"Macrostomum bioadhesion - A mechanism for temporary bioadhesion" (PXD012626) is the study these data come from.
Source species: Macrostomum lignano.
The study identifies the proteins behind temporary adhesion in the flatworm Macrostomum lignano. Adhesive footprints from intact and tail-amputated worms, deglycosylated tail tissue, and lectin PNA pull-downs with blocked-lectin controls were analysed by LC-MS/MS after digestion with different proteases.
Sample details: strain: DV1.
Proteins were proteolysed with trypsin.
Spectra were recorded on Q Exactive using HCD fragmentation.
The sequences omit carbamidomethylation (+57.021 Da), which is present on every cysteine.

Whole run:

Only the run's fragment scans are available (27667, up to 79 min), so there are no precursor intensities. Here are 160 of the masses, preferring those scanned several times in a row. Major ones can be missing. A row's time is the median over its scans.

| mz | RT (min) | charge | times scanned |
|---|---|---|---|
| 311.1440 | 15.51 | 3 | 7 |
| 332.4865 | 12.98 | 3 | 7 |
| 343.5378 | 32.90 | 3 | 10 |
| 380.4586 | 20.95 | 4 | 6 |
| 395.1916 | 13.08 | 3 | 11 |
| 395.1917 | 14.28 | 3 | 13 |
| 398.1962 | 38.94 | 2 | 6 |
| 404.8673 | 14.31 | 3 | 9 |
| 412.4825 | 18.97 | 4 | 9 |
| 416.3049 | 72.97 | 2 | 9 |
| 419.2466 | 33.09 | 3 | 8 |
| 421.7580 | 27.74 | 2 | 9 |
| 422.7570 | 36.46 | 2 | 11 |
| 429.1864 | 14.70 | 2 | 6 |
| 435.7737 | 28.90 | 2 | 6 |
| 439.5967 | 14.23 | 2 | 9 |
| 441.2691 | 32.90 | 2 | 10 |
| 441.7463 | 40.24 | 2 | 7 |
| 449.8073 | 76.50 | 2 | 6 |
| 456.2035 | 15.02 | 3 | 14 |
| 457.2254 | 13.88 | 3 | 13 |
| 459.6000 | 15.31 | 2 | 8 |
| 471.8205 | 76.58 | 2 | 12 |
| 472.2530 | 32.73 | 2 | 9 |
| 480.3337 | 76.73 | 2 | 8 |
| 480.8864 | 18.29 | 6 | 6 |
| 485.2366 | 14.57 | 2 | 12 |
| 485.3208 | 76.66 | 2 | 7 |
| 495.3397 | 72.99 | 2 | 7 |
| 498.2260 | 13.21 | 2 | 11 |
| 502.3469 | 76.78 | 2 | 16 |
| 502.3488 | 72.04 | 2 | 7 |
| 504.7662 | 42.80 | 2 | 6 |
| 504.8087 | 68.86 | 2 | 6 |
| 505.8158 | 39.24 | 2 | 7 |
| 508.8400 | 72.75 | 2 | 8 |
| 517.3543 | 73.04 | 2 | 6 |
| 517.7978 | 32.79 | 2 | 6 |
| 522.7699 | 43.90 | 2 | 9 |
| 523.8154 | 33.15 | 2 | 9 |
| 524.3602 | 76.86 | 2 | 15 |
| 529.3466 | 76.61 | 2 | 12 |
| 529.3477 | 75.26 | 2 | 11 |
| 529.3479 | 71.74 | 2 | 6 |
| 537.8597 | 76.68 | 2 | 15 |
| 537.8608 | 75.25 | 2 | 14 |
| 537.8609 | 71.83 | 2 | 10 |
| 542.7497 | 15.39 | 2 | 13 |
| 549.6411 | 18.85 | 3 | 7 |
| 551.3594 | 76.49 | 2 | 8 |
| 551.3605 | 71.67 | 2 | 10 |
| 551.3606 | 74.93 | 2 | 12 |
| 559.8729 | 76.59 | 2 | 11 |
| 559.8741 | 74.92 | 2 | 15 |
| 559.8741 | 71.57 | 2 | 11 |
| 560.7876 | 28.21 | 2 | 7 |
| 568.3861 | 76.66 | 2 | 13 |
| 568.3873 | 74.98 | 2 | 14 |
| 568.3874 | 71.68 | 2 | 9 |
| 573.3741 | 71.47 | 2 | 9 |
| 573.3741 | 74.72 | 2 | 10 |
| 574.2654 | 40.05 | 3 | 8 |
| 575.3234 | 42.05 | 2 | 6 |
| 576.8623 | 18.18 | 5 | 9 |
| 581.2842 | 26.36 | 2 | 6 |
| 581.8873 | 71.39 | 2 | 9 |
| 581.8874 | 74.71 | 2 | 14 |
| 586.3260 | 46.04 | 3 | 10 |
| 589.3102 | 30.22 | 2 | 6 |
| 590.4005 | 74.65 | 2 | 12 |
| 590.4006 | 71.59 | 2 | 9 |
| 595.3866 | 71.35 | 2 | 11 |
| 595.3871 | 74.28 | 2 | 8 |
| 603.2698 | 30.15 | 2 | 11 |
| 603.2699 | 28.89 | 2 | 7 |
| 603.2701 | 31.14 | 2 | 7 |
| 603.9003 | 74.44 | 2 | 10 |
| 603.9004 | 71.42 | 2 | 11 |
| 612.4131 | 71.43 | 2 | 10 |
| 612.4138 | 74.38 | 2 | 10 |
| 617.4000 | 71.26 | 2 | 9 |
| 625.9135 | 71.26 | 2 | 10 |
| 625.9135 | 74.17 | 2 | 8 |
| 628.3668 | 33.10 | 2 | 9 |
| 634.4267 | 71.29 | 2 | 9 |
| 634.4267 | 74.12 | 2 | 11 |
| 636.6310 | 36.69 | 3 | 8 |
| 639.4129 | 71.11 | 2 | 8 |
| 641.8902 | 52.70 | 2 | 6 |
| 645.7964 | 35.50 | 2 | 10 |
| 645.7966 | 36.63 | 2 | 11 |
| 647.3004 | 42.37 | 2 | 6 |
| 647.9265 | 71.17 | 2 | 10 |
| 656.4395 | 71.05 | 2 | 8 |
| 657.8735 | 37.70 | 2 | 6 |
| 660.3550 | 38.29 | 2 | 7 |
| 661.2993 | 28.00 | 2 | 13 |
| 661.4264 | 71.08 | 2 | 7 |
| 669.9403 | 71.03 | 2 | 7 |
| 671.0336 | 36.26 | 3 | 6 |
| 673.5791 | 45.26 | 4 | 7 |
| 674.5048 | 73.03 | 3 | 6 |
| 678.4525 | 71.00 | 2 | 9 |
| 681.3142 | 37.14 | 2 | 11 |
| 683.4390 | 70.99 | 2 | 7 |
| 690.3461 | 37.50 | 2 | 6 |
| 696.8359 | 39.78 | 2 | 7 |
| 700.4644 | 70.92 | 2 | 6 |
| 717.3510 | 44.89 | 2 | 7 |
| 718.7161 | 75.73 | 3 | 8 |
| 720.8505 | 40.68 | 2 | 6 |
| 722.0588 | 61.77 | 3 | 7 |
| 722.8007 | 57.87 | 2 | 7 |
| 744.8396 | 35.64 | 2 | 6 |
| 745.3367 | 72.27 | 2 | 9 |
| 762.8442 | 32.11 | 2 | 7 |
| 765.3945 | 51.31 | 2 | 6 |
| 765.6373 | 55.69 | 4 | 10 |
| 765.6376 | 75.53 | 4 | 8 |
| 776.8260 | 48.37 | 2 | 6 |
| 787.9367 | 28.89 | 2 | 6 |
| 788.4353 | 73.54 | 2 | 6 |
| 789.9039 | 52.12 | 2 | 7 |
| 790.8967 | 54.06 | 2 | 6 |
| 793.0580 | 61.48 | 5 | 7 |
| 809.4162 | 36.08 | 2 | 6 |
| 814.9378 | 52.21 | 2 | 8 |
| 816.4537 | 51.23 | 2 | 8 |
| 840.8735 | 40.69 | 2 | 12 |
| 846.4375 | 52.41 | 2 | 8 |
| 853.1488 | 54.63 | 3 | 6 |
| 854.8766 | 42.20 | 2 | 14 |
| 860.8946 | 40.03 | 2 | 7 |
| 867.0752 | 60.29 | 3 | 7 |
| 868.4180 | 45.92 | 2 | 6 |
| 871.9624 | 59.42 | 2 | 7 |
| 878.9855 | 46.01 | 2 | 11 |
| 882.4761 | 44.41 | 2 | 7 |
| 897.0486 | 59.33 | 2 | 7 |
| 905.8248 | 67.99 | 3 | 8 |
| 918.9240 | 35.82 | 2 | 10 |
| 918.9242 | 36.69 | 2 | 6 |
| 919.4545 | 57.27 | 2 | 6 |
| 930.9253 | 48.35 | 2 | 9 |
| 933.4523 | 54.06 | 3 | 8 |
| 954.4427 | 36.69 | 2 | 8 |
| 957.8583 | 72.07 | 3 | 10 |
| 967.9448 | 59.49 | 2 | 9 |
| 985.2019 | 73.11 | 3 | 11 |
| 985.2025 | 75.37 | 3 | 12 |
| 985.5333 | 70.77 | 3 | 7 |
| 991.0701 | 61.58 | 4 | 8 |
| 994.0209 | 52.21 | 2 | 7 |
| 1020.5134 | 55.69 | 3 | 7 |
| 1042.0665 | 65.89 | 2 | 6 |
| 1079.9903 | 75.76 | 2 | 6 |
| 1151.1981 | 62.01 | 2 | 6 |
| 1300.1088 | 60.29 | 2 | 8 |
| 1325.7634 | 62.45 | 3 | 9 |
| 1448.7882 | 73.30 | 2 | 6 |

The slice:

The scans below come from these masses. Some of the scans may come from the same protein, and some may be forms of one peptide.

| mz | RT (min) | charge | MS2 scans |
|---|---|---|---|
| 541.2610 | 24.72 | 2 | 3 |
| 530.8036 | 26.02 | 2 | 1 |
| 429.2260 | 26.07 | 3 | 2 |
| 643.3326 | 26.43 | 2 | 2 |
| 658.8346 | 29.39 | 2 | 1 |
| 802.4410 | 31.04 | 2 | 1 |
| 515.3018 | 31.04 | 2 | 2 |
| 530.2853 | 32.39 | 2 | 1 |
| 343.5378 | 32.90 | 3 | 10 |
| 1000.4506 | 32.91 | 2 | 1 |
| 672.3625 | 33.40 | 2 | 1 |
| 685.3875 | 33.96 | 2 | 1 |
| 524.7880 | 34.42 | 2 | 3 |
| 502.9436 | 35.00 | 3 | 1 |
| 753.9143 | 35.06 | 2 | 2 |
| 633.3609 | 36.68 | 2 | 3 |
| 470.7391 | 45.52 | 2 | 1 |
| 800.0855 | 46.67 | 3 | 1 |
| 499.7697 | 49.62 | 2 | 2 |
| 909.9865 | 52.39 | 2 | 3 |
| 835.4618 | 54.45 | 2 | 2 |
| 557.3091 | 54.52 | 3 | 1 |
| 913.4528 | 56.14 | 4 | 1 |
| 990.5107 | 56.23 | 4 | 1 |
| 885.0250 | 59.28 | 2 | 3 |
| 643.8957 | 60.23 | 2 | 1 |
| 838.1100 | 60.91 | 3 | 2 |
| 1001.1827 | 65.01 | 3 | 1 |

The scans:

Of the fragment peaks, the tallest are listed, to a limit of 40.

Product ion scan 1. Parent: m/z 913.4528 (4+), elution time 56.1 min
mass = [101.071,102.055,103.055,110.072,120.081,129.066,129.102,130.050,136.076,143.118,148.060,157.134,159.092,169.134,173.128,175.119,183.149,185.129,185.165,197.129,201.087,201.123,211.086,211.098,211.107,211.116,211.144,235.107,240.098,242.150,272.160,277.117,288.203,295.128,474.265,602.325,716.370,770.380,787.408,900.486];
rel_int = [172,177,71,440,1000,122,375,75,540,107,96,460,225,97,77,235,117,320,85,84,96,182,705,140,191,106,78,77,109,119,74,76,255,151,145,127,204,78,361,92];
Peaks accounted for:
* 175.119 = y1
* 288.203 = y2
* 474.265 = y4
* 602.325 = y5
* 716.370 = y6
* 787.408 = y7
* 900.486 = y8
* 185.129 = b2
* 770.380 = y7-NH3
* 157.134 = a2
* 242.150 = int(LGA)
* 272.160 = int(AVT)
* 101.071 = immonium Q
* 102.055 = immonium E
* 110.072 = immonium H
* 136.076 = immonium Y
Best candidate: LAVTDADHPSSAGDLGALTAHLGSYAEQLANQGELR at M+2
Reliability: possible, 60%
Close rivals: other, possible, 40%

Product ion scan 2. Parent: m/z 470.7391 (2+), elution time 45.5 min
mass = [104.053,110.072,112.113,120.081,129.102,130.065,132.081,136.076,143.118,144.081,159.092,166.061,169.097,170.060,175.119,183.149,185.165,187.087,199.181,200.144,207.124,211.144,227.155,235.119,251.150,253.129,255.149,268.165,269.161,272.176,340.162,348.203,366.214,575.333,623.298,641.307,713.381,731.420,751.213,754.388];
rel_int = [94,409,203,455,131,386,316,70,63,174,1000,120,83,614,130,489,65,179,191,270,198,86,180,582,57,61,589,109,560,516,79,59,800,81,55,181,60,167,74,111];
Peaks accounted for:
* 269.161 = y2
* 366.214 = y3
* 641.307 = y6
* 754.388 = y7
* 251.150 = y2-H2O
* 348.203 = y3-H2O
* 623.298 = y6-H2O
* 272.176 = a2
* 104.053 = immonium M
* 110.072 = immonium H
* 159.092 = immonium W
Best candidate: WLGSMPHL
Reliability: confident, 98%
Close rivals: -

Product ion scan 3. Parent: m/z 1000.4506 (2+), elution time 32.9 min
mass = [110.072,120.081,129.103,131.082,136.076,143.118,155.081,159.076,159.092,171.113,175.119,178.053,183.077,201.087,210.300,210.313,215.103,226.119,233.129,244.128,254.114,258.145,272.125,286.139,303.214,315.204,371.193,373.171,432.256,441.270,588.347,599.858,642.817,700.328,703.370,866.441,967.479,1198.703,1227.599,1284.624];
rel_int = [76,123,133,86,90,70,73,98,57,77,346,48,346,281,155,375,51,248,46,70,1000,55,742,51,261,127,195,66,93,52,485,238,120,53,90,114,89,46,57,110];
Peaks accounted for:
* 175.119 = y1
* 303.214 = y2
* 432.256 = y3
* 588.347 = y5
* 703.370 = y6
* 866.441 = y7
* 967.479 = y8
* 1227.599 = y10
* 1284.624 = y11
* 642.817 = y11²⁺
* 700.328 = y12²⁺
* 201.087 = b2
* 272.125 = b3
* 371.193 = b4
* 183.077 = b2-H2O
* 254.114 = b3-H2O
* 244.128 = a3
* 131.082 = int(SA-CO)
* 143.118 = int(AV-CO)
* 155.081 = int(GP)
* 159.076 = int(SA)
* 171.113 = int(AV)
* 215.103 = int(VD)
* 258.145 = int(EK)
* 286.139 = int(AVD)
* 373.171 = int(SAVD)
* 136.076 = immonium Y
Best candidate: (+42.01)-ASAVDDDGPYTYDGVEKR
Reliability: confident, 99%
Close rivals: -

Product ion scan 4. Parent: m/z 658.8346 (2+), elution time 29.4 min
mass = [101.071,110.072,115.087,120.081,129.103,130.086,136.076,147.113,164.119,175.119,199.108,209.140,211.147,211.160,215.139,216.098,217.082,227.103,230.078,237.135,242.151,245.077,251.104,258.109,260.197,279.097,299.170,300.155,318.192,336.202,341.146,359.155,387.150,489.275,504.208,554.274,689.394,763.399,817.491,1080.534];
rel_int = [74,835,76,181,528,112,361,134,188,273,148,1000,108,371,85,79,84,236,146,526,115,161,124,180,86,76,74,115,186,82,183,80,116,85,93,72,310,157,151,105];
Peaks accounted for:
* 147.113 = y1
* 260.197 = y2
* 763.399 = y6
* 1080.534 = y9
* 237.135 = b2
* 336.202 = b3
* 554.274 = b5
* 129.103 = y1-H2O
* 130.086 = y1-NH3
* 318.192 = b3-H2O
* 209.140 = a2
* 199.108 = int(PE-CO)
* 227.103 = int(PE)
* 341.146 = int(PEN)
* 504.208 = int(PENY)
* 110.072 = immonium H
* 136.076 = immonium Y
Best candidate: HVVSMPENYIK
Reliability: confident, 99%
Close rivals: -

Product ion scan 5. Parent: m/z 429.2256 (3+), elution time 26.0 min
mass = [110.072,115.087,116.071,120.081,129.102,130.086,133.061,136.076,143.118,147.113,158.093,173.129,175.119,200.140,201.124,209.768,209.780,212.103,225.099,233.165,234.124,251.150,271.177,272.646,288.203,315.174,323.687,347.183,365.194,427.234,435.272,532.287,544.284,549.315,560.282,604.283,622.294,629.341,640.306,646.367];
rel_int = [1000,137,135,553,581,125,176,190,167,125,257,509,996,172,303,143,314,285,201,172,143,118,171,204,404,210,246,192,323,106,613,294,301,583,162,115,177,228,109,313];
Peaks accounted for:
* 175.119 = y1
* 288.203 = y2
* 435.272 = y3
* 549.315 = y4
* 646.367 = y5
* 323.687 = y5²⁺
* 365.194 = b3
* 640.306 = b6
* 158.093 = y1-NH3
* 271.177 = y2-NH3
* 532.287 = y4-NH3
* 629.341 = y5-NH3
* 315.174 = y5-NH3²⁺
* 347.183 = b3-H2O
* 622.294 = b6-H2O
* 200.140 = a2
* 212.103 = int(PN)
* 225.099 = int(HS)
* 251.150 = int(LH)
* 110.072 = immonium H
* 120.081 = immonium F
Best candidate: NLHSTSPNFIR
Reliability: confident, 99%
Close rivals: -

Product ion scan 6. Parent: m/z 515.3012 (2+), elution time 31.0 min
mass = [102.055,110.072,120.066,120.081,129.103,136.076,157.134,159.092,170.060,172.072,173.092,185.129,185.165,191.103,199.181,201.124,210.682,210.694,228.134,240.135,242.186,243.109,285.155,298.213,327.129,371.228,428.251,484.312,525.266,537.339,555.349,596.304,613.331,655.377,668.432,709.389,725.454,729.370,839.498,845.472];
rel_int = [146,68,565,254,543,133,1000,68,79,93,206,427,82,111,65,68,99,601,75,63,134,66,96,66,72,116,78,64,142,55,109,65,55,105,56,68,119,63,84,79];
Peaks accounted for:
* 120.066 = y1
* 191.103 = y2
* 845.472 = y8
* 185.129 = b2
* 298.213 = b3
* 555.349 = b5
* 668.432 = b6
* 725.454 = b7
* 839.498 = b8
* 102.055 = y1-H2O
* 173.092 = y2-H2O
* 537.339 = b5-H2O
* 157.134 = a2
* 172.072 = int(GN)
* 242.186 = int(LK)
* 243.109 = int(GNA)
* 285.155 = int(IGN)
* 371.228 = int(LKE)
* 428.251 = int(KEIG)
* 484.312 = int(LLKE)
Best candidate: ALLKEIGNAT
Reliability: confident, 99%
Close rivals: -

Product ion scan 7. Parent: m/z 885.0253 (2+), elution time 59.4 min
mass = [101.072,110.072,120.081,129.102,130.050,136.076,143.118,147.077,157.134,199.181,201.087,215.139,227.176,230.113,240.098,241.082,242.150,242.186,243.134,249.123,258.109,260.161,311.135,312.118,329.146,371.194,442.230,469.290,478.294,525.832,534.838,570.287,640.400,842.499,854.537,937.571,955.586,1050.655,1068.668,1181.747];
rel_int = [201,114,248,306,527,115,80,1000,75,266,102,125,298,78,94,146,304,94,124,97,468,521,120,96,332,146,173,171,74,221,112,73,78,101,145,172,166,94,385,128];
Peaks accounted for:
* 147.077 = y1
* 260.161 = y2
* 227.176 = b2
* 640.400 = b6
* 854.537 = b8
* 955.586 = b9
* 478.294 = b9²⁺
* 1068.668 = b10
* 534.838 = b10²⁺
* 1181.747 = b11
* 130.050 = y1-NH3
* 242.150 = y2-H2O
* 243.134 = y2-NH3
* 442.230 = y4-H2O
* 570.287 = y5-H2O
* 937.571 = b9-H2O
* 469.290 = b9-H2O²⁺
* 1050.655 = b10-H2O
* 525.832 = b10-H2O²⁺
* 199.181 = a2
* 201.087 = int(EA)
* 215.139 = int(TI)
* 230.113 = int(QE-CO)
* 240.098 = int(QE-H2O)
* 242.186 = int(LK)
* 258.109 = int(QE)
* 311.135 = int(QEA-H2O)
* 329.146 = int(QEA)
* 371.194 = int(IQE)
* 101.072 = immonium Q
Best candidate: ILLKGDTITLIQEALQ
Reliability: confident, 99%
Close rivals: -

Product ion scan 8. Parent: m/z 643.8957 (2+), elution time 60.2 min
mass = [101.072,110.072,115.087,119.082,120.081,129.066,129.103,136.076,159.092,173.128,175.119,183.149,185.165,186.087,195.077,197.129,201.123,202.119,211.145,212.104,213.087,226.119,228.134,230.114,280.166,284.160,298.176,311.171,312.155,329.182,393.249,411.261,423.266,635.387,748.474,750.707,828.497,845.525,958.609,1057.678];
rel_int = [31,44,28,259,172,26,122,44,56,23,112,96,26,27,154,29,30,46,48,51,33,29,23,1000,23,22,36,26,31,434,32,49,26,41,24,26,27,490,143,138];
Peaks accounted for:
* 175.119 = y1
* 635.387 = y5
* 748.474 = y6
* 845.525 = y7
* 423.266 = y7²⁺
* 958.609 = y8
* 1057.678 = y9
* 230.114 = b2
* 329.182 = b3
* 828.497 = y7-NH3
* 212.104 = b2-H2O
* 213.087 = b2-NH3
* 311.171 = b3-H2O
* 312.155 = b3-NH3
* 202.119 = a2
* 173.128 = int(IS-CO)
* 183.149 = int(LP-CO)
* 201.123 = int(IS)
* 211.145 = int(LP)
* 228.134 = int(QV)
* 280.166 = int(PIS-H2O)
* 298.176 = int(PIS)
* 411.261 = int(LPIS)
* 101.072 = immonium Q
* 120.081 = immonium F
Best candidate: TQVLPISLIFR
Reliability: confident, 99%
Close rivals: -

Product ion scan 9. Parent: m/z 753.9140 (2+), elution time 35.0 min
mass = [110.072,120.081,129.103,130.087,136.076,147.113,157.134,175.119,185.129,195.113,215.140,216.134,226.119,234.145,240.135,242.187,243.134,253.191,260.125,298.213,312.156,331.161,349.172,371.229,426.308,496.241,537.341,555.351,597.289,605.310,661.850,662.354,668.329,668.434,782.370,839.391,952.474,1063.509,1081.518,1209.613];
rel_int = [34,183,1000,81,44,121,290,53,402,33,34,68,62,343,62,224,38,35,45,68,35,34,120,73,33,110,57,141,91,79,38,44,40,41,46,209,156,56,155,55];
Against scan 6, this peptide measures about 477.23 Da heavier. Recurring here: scan 6's b2, b3, b5 and b6. Moved by the same mass: scan 6's y1 to 597.289 (y5 here), y2 to 668.329 (y6 here).
Peaks accounted for:
* 147.113 = y1
* 234.145 = y2
* 349.172 = y3
* 496.241 = y4
* 597.289 = y5
* 668.329 = y6
* 782.370 = y7
* 839.391 = y8
* 952.474 = y9
* 1081.518 = y10
* 1209.613 = y11
* 605.310 = y11²⁺
* 661.850 = y12²⁺
* 185.129 = b2
* 298.213 = b3
* 426.308 = b4
* 555.351 = b5
* 668.434 = b6
* 129.103 = y1-H2O
* 130.087 = y1-NH3
* 216.134 = y2-H2O
* 331.161 = y3-H2O
* 1063.509 = y10-H2O
* 537.341 = b5-H2O
* 157.134 = a2
* 215.140 = int(EI-CO)
* 242.187 = int(LK)
* 243.134 = int(EI)
* 371.229 = int(LKE)
* 120.081 = immonium F
* 662.354 = y12²⁺+i
Best candidate: ALLKEIGNATFDSK
Reliability: confident, 99%
Close rivals: -

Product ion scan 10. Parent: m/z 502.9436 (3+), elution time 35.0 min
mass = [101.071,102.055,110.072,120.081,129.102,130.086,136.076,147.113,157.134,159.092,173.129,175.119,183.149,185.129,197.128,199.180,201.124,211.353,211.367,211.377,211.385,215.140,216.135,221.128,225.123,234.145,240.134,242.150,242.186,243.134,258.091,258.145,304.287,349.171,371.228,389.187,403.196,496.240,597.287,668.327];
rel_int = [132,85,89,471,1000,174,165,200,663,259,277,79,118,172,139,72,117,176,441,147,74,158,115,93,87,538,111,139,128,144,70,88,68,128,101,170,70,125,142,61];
Same neutral mass as scan 9, at another charge and at about the same time. Recurring here: scan 9's b2, y1, y2, y3, y4, y5 and y6.
Peaks accounted for:
* 147.113 = y1
* 234.145 = y2
* 349.171 = y3
* 496.240 = y4
* 597.287 = y5
* 668.327 = y6
* 185.129 = b2
* 129.102 = y1-H2O
* 130.086 = y1-NH3
* 216.135 = y2-H2O
* 157.134 = a2
* 371.228 = int(LKE)
* 102.055 = immonium E
* 120.081 = immonium F
Best candidate: ALLKEIGNATFDSK
Reliability: confident, 99%
Close rivals: -

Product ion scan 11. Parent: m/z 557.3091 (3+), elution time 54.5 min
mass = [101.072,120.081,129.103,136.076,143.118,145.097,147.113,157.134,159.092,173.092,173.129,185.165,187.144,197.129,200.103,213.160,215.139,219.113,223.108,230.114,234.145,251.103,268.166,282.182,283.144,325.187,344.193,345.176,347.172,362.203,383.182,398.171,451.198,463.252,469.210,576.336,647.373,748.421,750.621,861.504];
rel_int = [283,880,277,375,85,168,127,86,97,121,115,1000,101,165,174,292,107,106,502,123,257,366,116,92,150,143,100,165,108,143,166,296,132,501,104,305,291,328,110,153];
Peaks accounted for:
* 147.113 = y1
* 234.145 = y2
* 362.203 = y3
* 576.336 = y5
* 647.373 = y6
* 748.421 = y7
* 861.504 = y8
* 213.160 = b2
* 463.252 = b4
* 129.103 = y1-H2O
* 344.193 = y3-H2O
* 345.176 = y3-NH3
* 173.092 = y3-NH3²⁺
* 282.182 = b3-H2O
* 185.165 = a2
* 187.144 = int(LT-CO)
* 197.129 = int(LT-H2O)
* 200.103 = int(AQ)
* 215.139 = int(LT)
* 219.113 = int(FA)
* 223.108 = int(SY-CO)
* 230.114 = int(TQ)
* 251.103 = int(SY)
* 347.172 = int(FAQ)
* 398.171 = int(SYF)
* 469.210 = int(SYFA)
* 101.072 = immonium Q
* 120.081 = immonium F
* 136.076 = immonium Y
Best candidate: VISYFAQLTALTQSK
Reliability: confident, 99%
Close rivals: -

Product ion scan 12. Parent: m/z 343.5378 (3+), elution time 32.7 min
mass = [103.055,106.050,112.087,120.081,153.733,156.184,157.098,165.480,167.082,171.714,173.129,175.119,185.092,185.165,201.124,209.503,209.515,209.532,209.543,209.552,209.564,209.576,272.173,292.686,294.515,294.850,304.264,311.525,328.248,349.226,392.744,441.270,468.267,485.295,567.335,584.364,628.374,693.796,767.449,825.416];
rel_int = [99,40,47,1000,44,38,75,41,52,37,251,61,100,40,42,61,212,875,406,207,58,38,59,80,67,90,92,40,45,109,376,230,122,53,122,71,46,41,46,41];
Peaks accounted for: no ion series assigned
Best candidate: no reliable match

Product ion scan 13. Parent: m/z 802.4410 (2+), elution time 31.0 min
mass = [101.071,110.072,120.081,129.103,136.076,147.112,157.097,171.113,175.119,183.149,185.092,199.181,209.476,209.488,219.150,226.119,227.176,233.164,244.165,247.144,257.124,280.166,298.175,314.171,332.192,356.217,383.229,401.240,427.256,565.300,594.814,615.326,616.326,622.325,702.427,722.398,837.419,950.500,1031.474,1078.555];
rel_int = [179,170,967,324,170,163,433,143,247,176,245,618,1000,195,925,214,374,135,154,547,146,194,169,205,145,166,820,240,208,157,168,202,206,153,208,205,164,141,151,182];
Peaks accounted for:
* 175.119 = y1
* 722.398 = y5
* 837.419 = y6
* 950.500 = y7
* 1078.555 = y8
* 227.176 = b2
* 356.217 = b3
* 427.256 = b4
* 616.326 = y10-NH3²⁺
* 199.181 = a2
* 314.171 = int(LEA)
* 101.071 = immonium Q
* 136.076 = immonium Y
Best candidate: ILEAVQLDKQQYR
Reliability: confident, 99%
Close rivals: -

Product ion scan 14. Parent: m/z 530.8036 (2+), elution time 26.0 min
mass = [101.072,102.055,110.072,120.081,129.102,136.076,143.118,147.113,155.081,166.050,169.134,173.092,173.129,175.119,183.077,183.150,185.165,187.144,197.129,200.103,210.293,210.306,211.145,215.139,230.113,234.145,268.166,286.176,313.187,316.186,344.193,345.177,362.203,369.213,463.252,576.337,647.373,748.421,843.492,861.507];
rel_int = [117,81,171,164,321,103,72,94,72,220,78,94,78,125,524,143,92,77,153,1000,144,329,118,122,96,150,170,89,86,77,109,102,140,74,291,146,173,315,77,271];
Against scan 11, this peptide measures about 609.31 Da lighter. Shared peaks include that scan's y1, y2, y3, y5, y6, y7 and y8.
Peaks accounted for:
* 147.113 = y1
* 234.145 = y2
* 362.203 = y3
* 463.252 = y4
* 576.337 = y5
* 647.373 = y6
* 748.421 = y7
* 861.507 = y8
* 200.103 = b2
* 313.187 = b3
* 129.102 = y1-H2O
* 344.193 = y3-H2O
* 345.177 = y3-NH3
* 843.492 = y8-H2O
* 183.077 = b2-NH3
* 155.081 = int(TA-H2O)
* 173.092 = int(TA)
* 187.144 = int(LT-CO)
* 197.129 = int(LT-H2O)
* 215.139 = int(LT)
* 230.113 = int(TQ)
* 268.166 = int(LTA-H2O)
* 286.176 = int(LTA)
* 101.072 = immonium Q
Best candidate: AQLTALTQSK
Reliability: confident, 99%
Close rivals: -

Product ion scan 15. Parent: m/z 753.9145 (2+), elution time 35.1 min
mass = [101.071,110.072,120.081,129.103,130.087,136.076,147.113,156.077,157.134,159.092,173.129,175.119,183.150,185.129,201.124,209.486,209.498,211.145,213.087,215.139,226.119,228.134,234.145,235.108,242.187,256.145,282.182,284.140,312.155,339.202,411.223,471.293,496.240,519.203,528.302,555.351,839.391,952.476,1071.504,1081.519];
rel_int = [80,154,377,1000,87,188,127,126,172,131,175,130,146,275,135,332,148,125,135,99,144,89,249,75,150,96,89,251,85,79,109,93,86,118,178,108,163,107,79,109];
Same precursor as scan 9 and at about the same time. The peaks in common include scan 9's b2, b5, y1, y2, y4, y8, y9 and y10.
Peaks accounted for:
* 147.113 = y1
* 234.145 = y2
* 496.240 = y4
* 839.391 = y8
* 952.476 = y9
* 1081.519 = y10
* 185.129 = b2
* 555.351 = b5
* 129.103 = y1-H2O
* 130.087 = y1-NH3
* 157.134 = a2
* 120.081 = immonium F
Best candidate: ALLKEIGNATFDSK
Reliability: confident, 99%
Close rivals: -

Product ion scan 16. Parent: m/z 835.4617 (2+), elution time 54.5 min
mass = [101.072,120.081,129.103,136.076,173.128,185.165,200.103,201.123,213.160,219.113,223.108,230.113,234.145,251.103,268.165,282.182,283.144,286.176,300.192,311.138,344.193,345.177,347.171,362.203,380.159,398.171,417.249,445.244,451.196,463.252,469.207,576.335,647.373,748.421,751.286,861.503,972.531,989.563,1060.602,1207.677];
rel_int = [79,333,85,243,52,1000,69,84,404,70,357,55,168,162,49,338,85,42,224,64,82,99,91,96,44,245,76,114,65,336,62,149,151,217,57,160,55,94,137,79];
The same neutral mass as scan 11, in a different charge state and at about the same time. Recurring here: scan 11's b2, b4, y2, y3, y5, y6, y7 and y8.
Peaks accounted for:
* 234.145 = y2
* 362.203 = y3
* 576.335 = y5
* 647.373 = y6
* 748.421 = y7
* 861.503 = y8
* 989.563 = y9
* 1060.602 = y10
* 213.160 = b2
* 300.192 = b3
* 463.252 = b4
* 1207.677 = b11
* 129.103 = y1-H2O
* 344.193 = y3-H2O
* 345.177 = y3-NH3
* 972.531 = y9-NH3
* 282.182 = b3-H2O
* 445.244 = b4-H2O
* 185.165 = a2
* 173.128 = int(IS-CO)
* 200.103 = int(AQ)
* 201.123 = int(IS)
* 219.113 = int(FA)
* 223.108 = int(SY-CO)
* 230.113 = int(TQ)
* 251.103 = int(SY)
* 268.165 = int(LTA-H2O)
* 283.144 = int(YF-CO)
* 286.176 = int(LTA)
* 311.138 = int(YF)
* 347.171 = int(FAQ)
* 380.159 = int(SYF-H2O)
* 398.171 = int(SYF)
* 469.207 = int(SYFA)
* 101.072 = immonium Q
* 120.081 = immonium F
* 136.076 = immonium Y
Best candidate: VISYFAQLTALTQSK
Reliability: confident, 99%
Close rivals: -

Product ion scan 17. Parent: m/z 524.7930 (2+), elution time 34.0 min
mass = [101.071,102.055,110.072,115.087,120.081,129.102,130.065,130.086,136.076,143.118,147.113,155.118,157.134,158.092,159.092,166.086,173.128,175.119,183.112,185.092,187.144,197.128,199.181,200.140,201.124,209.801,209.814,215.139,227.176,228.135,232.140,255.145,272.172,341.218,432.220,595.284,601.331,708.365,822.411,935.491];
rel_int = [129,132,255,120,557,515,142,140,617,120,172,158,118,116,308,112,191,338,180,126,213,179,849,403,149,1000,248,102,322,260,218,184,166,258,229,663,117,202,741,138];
Peaks accounted for:
* 175.119 = y1
* 232.140 = y2
* 432.220 = y4
* 595.284 = y5
* 708.365 = y6
* 822.411 = y7
* 935.491 = y8
* 227.176 = b2
* 341.218 = b3
* 158.092 = y1-NH3
* 199.181 = a2
* 200.140 = int(LN-CO)
* 228.135 = int(LN)
* 102.055 = immonium E
* 136.076 = immonium Y
Best candidate: LLNIYAEGR
Reliability: confident, 99%
Close rivals: -

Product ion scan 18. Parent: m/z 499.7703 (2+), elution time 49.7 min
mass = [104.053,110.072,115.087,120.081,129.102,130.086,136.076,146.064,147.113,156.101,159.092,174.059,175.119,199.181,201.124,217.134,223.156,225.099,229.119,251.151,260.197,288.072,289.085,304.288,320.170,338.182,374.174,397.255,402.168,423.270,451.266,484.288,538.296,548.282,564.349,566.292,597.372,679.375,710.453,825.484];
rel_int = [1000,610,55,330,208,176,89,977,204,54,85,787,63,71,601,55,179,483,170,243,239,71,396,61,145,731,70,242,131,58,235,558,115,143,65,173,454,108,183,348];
Peaks accounted for:
* 147.113 = y1
* 260.197 = y2
* 397.255 = y3
* 484.288 = y4
* 597.372 = y5
* 710.453 = y6
* 825.484 = y7
* 174.059 = b1
* 289.085 = b2
* 402.168 = b3
* 129.102 = y1-H2O
* 130.086 = y1-NH3
* 146.064 = a1
* 374.174 = a3
* 201.124 = int(LS)
* 223.156 = int(HI-CO)
* 225.099 = int(SH)
* 229.119 = int(DL)
* 251.151 = int(HI)
* 320.170 = int(LSH-H2O)
* 338.182 = int(LSH)
* 451.266 = int(LLSH)
* 104.053 = immonium M
* 110.072 = immonium H
Best candidate: (+42.01)-MDLLSHIK
Reliability: confident, 99%
Close rivals: -

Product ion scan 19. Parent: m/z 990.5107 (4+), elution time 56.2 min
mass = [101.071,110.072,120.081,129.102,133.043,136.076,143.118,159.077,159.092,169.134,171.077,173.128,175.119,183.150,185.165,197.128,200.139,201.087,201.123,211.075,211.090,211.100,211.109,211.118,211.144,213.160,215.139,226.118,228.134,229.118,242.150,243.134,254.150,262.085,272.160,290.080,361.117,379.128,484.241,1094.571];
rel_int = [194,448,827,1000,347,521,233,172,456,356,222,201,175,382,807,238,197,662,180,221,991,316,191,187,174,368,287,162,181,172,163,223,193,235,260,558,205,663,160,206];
Peaks accounted for: no ion series assigned
Best candidate: unknown

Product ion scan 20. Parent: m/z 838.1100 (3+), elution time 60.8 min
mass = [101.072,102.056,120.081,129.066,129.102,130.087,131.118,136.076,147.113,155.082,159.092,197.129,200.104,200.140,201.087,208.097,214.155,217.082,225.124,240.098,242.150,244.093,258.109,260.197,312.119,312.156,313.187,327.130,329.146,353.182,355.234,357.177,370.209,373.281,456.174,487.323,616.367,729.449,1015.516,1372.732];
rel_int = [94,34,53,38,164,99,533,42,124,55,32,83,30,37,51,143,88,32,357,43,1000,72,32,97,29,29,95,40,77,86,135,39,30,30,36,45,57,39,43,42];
Peaks accounted for:
* 147.113 = y1
* 260.197 = y2
* 373.281 = y3
* 487.323 = y4
* 616.367 = y5
* 729.449 = y6
* 1372.732 = y12
* 1015.516 = y18²⁺
* 242.150 = b2
* 355.234 = b3
* 129.102 = y1-H2O
* 130.087 = y1-NH3
* 225.124 = b2-NH3
* 214.155 = a2
* 200.104 = int(QA)
* 201.087 = int(AE)
* 217.082 = int(DT)
* 240.098 = int(EQ-H2O)
* 244.093 = int(QD)
* 258.109 = int(EQ)
* 313.187 = int(LQA)
* 329.146 = int(QAE)
* 357.177 = int(IEN)
* 370.209 = int(QLQ)
* 101.072 = immonium Q
* 102.056 = immonium E
Best candidate: LQLQAEQDTLADAEEKIENLIK
Reliability: probable, 90%
Close rivals: -

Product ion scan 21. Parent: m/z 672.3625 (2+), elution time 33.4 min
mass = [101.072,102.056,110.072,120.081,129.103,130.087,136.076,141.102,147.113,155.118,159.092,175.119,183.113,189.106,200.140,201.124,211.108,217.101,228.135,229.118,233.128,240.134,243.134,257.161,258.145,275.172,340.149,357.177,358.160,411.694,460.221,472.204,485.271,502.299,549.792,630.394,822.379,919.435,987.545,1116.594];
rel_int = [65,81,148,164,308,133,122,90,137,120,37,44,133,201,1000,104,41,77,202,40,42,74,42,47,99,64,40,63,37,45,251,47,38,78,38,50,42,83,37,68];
Peaks accounted for:
* 147.113 = y1
* 275.172 = y2
* 502.299 = y4
* 630.394 = y5
* 987.545 = y8
* 1116.594 = y9
* 228.135 = b2
* 357.177 = b3
* 472.204 = b4
* 129.103 = y1-H2O
* 130.087 = y1-NH3
* 257.161 = y2-H2O
* 258.145 = y2-NH3
* 485.271 = y4-NH3
* 549.792 = y9-H2O²⁺
* 211.108 = b2-NH3
* 340.149 = b3-NH3
* 200.140 = a2
* 201.124 = int(DL-CO)
* 229.118 = int(DL)
* 243.134 = int(IE)
* 358.160 = int(IED)
* 101.072 = immonium Q
* 102.056 = immonium E
Best candidate: NIEDLEKNLQK
Reliability: confident, 99%
Close rivals: -

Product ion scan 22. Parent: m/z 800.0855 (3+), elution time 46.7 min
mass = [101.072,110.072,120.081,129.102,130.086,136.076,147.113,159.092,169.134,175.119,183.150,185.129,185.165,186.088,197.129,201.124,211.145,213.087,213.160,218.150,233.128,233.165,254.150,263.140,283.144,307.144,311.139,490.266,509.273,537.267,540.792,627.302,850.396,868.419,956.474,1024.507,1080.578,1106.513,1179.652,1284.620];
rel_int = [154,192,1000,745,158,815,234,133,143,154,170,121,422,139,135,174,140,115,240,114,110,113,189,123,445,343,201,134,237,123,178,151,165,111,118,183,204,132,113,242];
Peaks accounted for:
* 147.113 = y1
* 307.144 = y2
* 850.396 = y7
* 1106.513 = y10
* 213.160 = b2
* 1080.578 = b10
* 540.792 = b10²⁺
* 1179.652 = b11
* 129.102 = y1-H2O
* 130.086 = y1-NH3
* 185.165 = a2
Best candidate: VLSPLRDANNVLANASIDDICK
Reliability: probable, 90%
Close rivals: -

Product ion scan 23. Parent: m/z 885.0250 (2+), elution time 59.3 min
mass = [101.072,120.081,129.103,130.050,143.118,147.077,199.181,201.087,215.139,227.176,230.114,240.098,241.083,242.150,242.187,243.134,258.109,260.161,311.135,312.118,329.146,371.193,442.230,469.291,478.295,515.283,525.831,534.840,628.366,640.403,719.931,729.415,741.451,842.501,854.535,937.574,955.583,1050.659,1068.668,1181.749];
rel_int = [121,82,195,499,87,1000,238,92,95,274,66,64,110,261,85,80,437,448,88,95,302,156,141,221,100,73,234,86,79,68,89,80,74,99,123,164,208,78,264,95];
Same precursor as scan 7 and at about the same time. Shared peaks include scan 7's b8, b9, b9²⁺, b10, b10²⁺, b11, y1 and y2.
Peaks accounted for:
* 147.077 = y1
* 260.161 = y2
* 227.176 = b2
* 640.403 = b6
* 741.451 = b7
* 854.535 = b8
* 955.583 = b9
* 478.295 = b9²⁺
* 1068.668 = b10
* 534.840 = b10²⁺
* 1181.749 = b11
* 719.931 = b13²⁺
* 130.050 = y1-NH3
* 242.150 = y2-H2O
* 243.134 = y2-NH3
* 442.230 = y4-H2O
* 937.574 = b9-H2O
* 469.291 = b9-H2O²⁺
* 1050.659 = b10-H2O
* 525.831 = b10-H2O²⁺
* 199.181 = a2
* 201.087 = int(EA)
* 215.139 = int(TI)
* 230.114 = int(QE-CO)
* 240.098 = int(QE-H2O)
* 242.187 = int(LK)
* 258.109 = int(QE)
* 311.135 = int(QEA-H2O)
* 329.146 = int(QEA)
* 371.193 = int(IQE)
* 101.072 = immonium Q
Best candidate: ILLKGDTITLIQEALQ
Reliability: confident, 99%
Close rivals: -

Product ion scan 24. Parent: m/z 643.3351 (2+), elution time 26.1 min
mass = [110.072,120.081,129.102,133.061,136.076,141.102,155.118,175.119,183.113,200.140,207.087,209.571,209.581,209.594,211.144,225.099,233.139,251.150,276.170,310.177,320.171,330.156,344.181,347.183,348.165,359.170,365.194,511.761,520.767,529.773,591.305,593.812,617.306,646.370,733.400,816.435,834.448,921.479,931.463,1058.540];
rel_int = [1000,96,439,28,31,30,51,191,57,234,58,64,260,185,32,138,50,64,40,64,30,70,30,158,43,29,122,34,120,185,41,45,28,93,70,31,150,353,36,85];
Same neutral mass as scan 5, in a different charge state and at about the same time. The peaks in common include that scan's b3, y1 and y5.
Peaks accounted for:
* 175.119 = y1
* 646.370 = y5
* 733.400 = y6
* 834.448 = y7
* 921.479 = y8
* 1058.540 = y9
* 529.773 = y9²⁺
* 365.194 = b3
* 816.435 = y7-H2O
* 520.767 = y9-H2O²⁺
* 347.183 = b3-H2O
* 348.165 = b3-NH3
* 200.140 = a2
* 207.087 = int(HS-H2O)
* 225.099 = int(HS)
* 251.150 = int(LH)
* 359.170 = int(PNF)
* 110.072 = immonium H
* 120.081 = immonium F
Best candidate: NLHSTSPNFIR
Reliability: confident, 99%
Close rivals: -

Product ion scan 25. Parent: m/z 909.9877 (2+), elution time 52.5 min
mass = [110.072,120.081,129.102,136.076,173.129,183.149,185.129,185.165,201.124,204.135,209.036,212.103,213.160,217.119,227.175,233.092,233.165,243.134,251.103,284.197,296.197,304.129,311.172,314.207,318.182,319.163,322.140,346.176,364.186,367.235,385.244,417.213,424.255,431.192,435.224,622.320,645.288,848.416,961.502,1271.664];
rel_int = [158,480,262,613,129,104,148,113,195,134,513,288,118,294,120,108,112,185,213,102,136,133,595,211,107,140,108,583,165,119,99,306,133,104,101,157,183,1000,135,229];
Peaks accounted for:
* 204.135 = y2
* 319.163 = y3
* 622.320 = y6
* 848.416 = y8
* 961.502 = y9
* 1271.664 = y12
* 251.103 = b2
* 364.186 = b3
* 129.102 = y1-H2O
* 233.092 = b2-H2O
* 346.176 = b3-H2O
* 173.129 = int(SI-CO)
* 185.129 = int(LA)
* 185.165 = int(VI-CO)
* 201.124 = int(SI)
* 212.103 = int(PN)
* 213.160 = int(VI)
* 227.175 = int(IL)
* 296.197 = int(SIL-H2O)
* 311.172 = int(PNV)
* 314.207 = int(SIL)
* 385.244 = int(SILA)
* 424.255 = int(PNVI)
* 431.192 = int(PEGF)
* 645.288 = int(PEGFVD)
* 120.081 = immonium F
* 136.076 = immonium Y
Best candidate: YSILAPNVIPEGFVDGK
Reliability: probable, 95%
Close rivals: -

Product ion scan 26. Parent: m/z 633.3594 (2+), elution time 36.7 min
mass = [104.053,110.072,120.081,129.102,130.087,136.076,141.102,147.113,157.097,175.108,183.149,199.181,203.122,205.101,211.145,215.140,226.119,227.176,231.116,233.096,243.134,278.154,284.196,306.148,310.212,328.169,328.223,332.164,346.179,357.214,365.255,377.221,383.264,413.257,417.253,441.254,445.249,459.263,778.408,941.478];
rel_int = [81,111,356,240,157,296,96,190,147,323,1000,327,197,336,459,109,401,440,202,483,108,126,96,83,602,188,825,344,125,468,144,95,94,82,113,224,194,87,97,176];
Peaks accounted for:
* 147.113 = y1
* 278.154 = y2
* 377.221 = y3
* 778.408 = y7
* 941.478 = y8
* 211.145 = b2
* 129.102 = y1-H2O
* 130.087 = y1-NH3
* 459.263 = y4-NH3
* 183.149 = a2
* 104.053 = immonium M
* 136.076 = immonium Y
Best candidate: LPIYTNSVVMK at M+1
Reliability: probable, 90%
Close rivals: -

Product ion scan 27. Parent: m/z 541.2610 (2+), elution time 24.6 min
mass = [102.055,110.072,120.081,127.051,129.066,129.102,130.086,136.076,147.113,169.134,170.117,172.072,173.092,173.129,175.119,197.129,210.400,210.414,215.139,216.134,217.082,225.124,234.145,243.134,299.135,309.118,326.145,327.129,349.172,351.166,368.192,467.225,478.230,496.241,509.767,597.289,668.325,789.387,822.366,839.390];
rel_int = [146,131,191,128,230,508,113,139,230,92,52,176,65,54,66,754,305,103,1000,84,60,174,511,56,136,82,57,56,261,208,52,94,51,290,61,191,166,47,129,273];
Relative to scan 10, the neutral mass is about 425.30 Da lighter. Recurring here: that scan's y1, y2, y3, y4, y5 and y6.
Peaks accounted for:
* 147.113 = y1
* 234.145 = y2
* 349.172 = y3
* 496.241 = y4
* 597.289 = y5
* 668.325 = y6
* 839.390 = y8
* 243.134 = b2
* 129.102 = y1-H2O
* 130.086 = y1-NH3
* 216.134 = y2-H2O
* 478.230 = y4-H2O
* 822.366 = y8-NH3
* 225.124 = b2-H2O
* 467.225 = b5-H2O
* 102.055 = a1
* 215.139 = a2
* 172.072 = int(GN)
* 173.092 = int(AT)
* 120.081 = immonium F
Best candidate: EIGNATFDSK
Reliability: confident, 99%
Close rivals: -

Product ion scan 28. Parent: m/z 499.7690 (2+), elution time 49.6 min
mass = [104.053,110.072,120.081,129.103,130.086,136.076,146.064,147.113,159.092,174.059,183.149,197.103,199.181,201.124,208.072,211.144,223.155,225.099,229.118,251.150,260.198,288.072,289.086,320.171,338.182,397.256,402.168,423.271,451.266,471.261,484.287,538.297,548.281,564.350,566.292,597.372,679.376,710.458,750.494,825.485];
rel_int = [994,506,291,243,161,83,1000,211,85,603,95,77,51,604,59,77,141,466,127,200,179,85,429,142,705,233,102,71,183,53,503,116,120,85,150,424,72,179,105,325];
The same precursor as scan 18 and at about the same time. The peaks in common include that scan's b3, y1, y2, y3, y4, y5, y6 and y7.
Peaks accounted for:
* 147.113 = y1
* 260.198 = y2
* 397.256 = y3
* 484.287 = y4
* 597.372 = y5
* 710.458 = y6
* 825.485 = y7
* 174.059 = b1
* 289.086 = b2
* 402.168 = b3
* 129.103 = y1-H2O
* 130.086 = y1-NH3
* 146.064 = a1
* 197.103 = int(SH-CO)
* 201.124 = int(LS)
* 223.155 = int(HI-CO)
* 225.099 = int(SH)
* 229.118 = int(DL)
* 251.150 = int(HI)
* 320.171 = int(LSH-H2O)
* 338.182 = int(LSH)
* 451.266 = int(LLSH)
* 104.053 = immonium M
* 110.072 = immonium H
Best candidate: (+42.01)-MDLLSHIK
Reliability: confident, 99%
Close rivals: -

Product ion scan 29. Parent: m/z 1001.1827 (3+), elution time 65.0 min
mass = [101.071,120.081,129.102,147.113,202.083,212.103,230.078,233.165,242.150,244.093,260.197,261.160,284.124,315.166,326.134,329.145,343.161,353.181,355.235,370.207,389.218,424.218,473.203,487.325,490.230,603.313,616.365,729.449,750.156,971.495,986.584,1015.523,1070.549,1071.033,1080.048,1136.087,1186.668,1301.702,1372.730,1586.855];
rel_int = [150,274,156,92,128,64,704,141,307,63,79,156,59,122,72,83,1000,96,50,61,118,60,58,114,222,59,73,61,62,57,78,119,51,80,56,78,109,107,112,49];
Against scan 20, the neutral mass is about 489.22 Da heavier. The peaks in common include scan 20's y1, y2, y4, y5, y6, y12 and y18²⁺.
Peaks accounted for:
* 147.113 = y1
* 260.197 = y2
* 487.325 = y4
* 616.365 = y5
* 729.449 = y6
* 986.584 = y8
* 1186.668 = y10
* 1301.702 = y11
* 1372.730 = y12
* 1586.855 = y14
* 1015.523 = y18²⁺
* 1136.087 = y20²⁺
* 230.078 = b2
* 343.161 = b3
* 490.230 = b4
* 603.313 = b5
* 129.102 = y1-H2O
* 971.495 = y17-NH3²⁺
* 1070.549 = y19-H2O²⁺
* 1071.033 = y19-NH3²⁺
* 326.134 = b3-NH3
* 473.203 = b4-NH3
* 202.083 = a2
* 315.166 = a3
* 233.165 = int(IF-CO)
* 242.150 = int(LQ)
* 244.093 = int(QD)
* 261.160 = int(IF)
* 329.145 = int(QAE)
* 355.235 = int(LQL)
* 370.207 = int(QLQ)
* 389.218 = int(FLQ)
* 101.071 = immonium Q
* 120.081 = immonium F
Best candidate: NDIFLQLQAEQDTLADAEEKIENLIK
Reliability: confident, 99%
Close rivals: -

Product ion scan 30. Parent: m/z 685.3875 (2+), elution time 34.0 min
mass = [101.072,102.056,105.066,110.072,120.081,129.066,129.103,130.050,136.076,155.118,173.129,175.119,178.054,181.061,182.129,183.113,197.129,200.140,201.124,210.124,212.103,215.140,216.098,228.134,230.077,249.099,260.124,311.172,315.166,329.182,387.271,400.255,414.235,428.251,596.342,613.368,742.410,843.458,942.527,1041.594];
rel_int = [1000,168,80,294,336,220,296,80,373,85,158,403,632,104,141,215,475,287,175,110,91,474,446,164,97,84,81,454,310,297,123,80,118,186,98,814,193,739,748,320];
Peaks accounted for:
* 175.119 = y1
* 387.271 = y3
* 613.368 = y5
* 742.410 = y6
* 843.458 = y7
* 942.527 = y8
* 1041.594 = y9
* 201.124 = b2
* 329.182 = b3
* 428.251 = b4
* 596.342 = y5-NH3
* 183.113 = b2-H2O
* 311.172 = b3-H2O
* 173.129 = a2
* 400.255 = a4
* 200.140 = int(QV-CO)
* 216.098 = int(SQ)
* 228.134 = int(QV)
* 315.166 = int(SQV)
* 414.235 = int(SQVV)
* 101.072 = immonium Q
* 102.056 = immonium E
Best candidate: ISQVVTEPELVR
Reliability: confident, 99%
Close rivals: -

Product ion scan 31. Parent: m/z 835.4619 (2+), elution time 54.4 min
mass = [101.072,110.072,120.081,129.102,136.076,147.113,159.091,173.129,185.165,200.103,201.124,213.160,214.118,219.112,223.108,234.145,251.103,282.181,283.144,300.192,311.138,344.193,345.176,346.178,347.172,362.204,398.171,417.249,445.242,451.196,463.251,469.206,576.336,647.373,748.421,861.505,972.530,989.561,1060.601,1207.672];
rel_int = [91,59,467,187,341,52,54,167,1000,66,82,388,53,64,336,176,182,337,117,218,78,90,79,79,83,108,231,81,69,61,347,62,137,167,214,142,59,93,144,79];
The same precursor as scan 16 and at about the same time. Recurring here: scan 16's y2, y3, y5, y6, y7, y8, y9 and y10.
Peaks accounted for:
* 147.113 = y1
* 234.145 = y2
* 362.204 = y3
* 576.336 = y5
* 647.373 = y6
* 748.421 = y7
* 861.505 = y8
* 989.561 = y9
* 1060.601 = y10
* 213.160 = b2
* 300.192 = b3
* 463.251 = b4
* 1207.672 = b11
* 129.102 = y1-H2O
* 344.193 = y3-H2O
* 345.176 = y3-NH3
* 972.530 = y9-NH3
* 282.181 = b3-H2O
* 445.242 = b4-H2O
* 185.165 = a2
* 173.129 = int(IS-CO)
* 200.103 = int(AQ)
* 201.124 = int(IS)
* 219.112 = int(FA)
* 223.108 = int(SY-CO)
* 251.103 = int(SY)
* 283.144 = int(YF-CO)
* 311.138 = int(YF)
* 347.172 = int(FAQ)
* 398.171 = int(SYF)
* 469.206 = int(SYFA)
* 101.072 = immonium Q
* 120.081 = immonium F
* 136.076 = immonium Y
Best candidate: VISYFAQLTALTQSK
Reliability: confident, 99%
Close rivals: -

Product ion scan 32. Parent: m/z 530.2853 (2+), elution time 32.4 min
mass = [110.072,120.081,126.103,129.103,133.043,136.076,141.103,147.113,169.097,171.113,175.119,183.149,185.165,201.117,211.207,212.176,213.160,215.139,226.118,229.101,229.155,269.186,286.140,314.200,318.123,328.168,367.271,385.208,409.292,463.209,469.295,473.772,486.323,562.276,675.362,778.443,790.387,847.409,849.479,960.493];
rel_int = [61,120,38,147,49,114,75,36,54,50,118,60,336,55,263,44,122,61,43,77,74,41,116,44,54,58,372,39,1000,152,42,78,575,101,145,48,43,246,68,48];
Peaks accounted for:
* 175.119 = y1
* 463.209 = y4
* 562.276 = y5
* 675.362 = y6
* 790.387 = y7
* 847.409 = y8
* 960.493 = y9
* 213.160 = b2
* 385.208 = b4
* 318.123 = y2-NH3
* 185.165 = a2
* 286.140 = int(LGD)
* 133.043 = immonium C(cam)
Best candidate: VLGDLVGACR
Reliability: confident, 99%
Close rivals: -

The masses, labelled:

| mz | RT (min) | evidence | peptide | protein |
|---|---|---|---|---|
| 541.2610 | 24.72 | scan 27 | EIGNATFDSK | Myosin heavy chain (A0A267EE99) |
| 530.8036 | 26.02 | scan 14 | AQLTALTQSK | Myosin heavy chain (A0A267EE99) |
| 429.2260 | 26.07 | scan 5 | NLHSTSPNFIR | Myosin heavy chain (A0A267EE99) |
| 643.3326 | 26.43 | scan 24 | NLHSTSPNFIR | Myosin heavy chain (A0A267EE99) |
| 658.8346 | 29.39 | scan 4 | HVVSMPENYIK | Signal peptidase complex subunit 3 (A0A1I8H7V7) |
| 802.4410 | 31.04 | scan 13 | ILEAVQLDKQQYR | Myosin heavy chain (A0A267EE99) |
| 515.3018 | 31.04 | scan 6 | ALLKEIGNAT | Myosin heavy chain (A0A267EE99) |
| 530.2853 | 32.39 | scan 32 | VLGDLVGACR | Uncharacterized protein (A0A267GZI8) |
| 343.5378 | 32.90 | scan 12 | unassigned | - |
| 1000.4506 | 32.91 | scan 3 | (+42.01)-ASAVDDDGPYTYDGVEKR | CRAL-TRIO domain-containing protein (A0A1I8GWT8) |
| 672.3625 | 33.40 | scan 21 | NIEDLEKNLQK | Myosin heavy chain (A0A267EE99) |
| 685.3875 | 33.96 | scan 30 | ISQVVTEPELVR | Uncharacterized protein (A0A267GZI8) |
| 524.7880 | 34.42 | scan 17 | LLNIYAEGR | Signal peptidase complex subunit 3 (A0A1I8H7V7) |
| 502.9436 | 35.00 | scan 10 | ALLKEIGNATFDSK | Myosin heavy chain (A0A267EE99) |
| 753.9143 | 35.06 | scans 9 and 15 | ALLKEIGNATFDSK | Myosin heavy chain (A0A267EE99) |
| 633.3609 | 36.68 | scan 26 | LPIYTNSVVMK at M+1 | Myosin heavy chain (A0A267EE99) |
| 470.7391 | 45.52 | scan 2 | WLGSMPHL | CRAL-TRIO domain-containing protein (A0A1I8GWT8) |
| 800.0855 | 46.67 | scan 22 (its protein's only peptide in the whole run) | VLSPLRDANNVLANASIDDICK | IBB domain-containing protein (A0A1I8G2E9) (rests on one peptide) |
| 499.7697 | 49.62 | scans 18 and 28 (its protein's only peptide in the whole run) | (+42.01)-MDLLSHIK | PDZ domain-containing protein (A0A267EWY5) (rests on one peptide) |
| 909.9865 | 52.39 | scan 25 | YSILAPNVIPEGFVDGK | Myosin heavy chain (A0A267EE99) |
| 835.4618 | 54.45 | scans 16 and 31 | VISYFAQLTALTQSK | Myosin heavy chain (A0A267EE99) |
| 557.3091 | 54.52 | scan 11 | VISYFAQLTALTQSK | Myosin heavy chain (A0A267EE99) |
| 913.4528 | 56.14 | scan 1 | LAVTDADHPSSAGDLGALTAHLGSYAEQLANQGELR at M+2 (uncertain) | Uncharacterized protein (A0A267GZI8), if the peptide is right |
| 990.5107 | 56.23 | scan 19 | unassigned | - |
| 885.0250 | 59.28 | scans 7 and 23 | ILLKGDTITLIQEALQ | Small nuclear ribonucleoprotein E (A0A267EGW6) |
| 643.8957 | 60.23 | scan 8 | TQVLPISLIFR | Small nuclear ribonucleoprotein E (A0A267EGW6) |
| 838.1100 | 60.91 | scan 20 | LQLQAEQDTLADAEEKIENLIK | Myosin heavy chain (A0A267EE99) |
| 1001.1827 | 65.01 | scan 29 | NDIFLQLQAEQDTLADAEEKIENLIK | Myosin heavy chain (A0A267EE99) |

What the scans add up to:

- Scans 2 and 3: 2 peptides of CRAL-TRIO domain-containing protein (A0A1I8GWT8). These scans cover residues 23-40 and 66-73 of its 997 residues.
- Scans 4 and 17: 2 peptides of Signal peptidase complex subunit 3 (A0A1I8H7V7). These scans cover residues 157-176 of its 179 residues.
- Scans 5, 6, 9, 10, 11, 13, 14, 15, 16, 20, 21, 24, 25, 26, 27, 29 and 31: 12 peptides of Myosin heavy chain (BOX15_Mlig030327g1, A0A267EE99). These scans cover residues 20-33, 130-140, 190-204, 659-669, 720-736, 742-754, 882-907 and 950-960 of its 1943 residues.
- Scans 7, 8 and 23: 2 peptides of Small nuclear ribonucleoprotein E (BOX15_Mlig010011g2, A0A267EGW6). These scans cover residues 14-24 and 78-93 of its 93 residues.
- Scans 30 and 32: 2 peptides of Uncharacterized protein (BOX15_Mlig006461g3, A0A267GZI8). These scans cover residues 430-441 and 1072-1081 of its 1176 residues. Scan 1 may belong here too.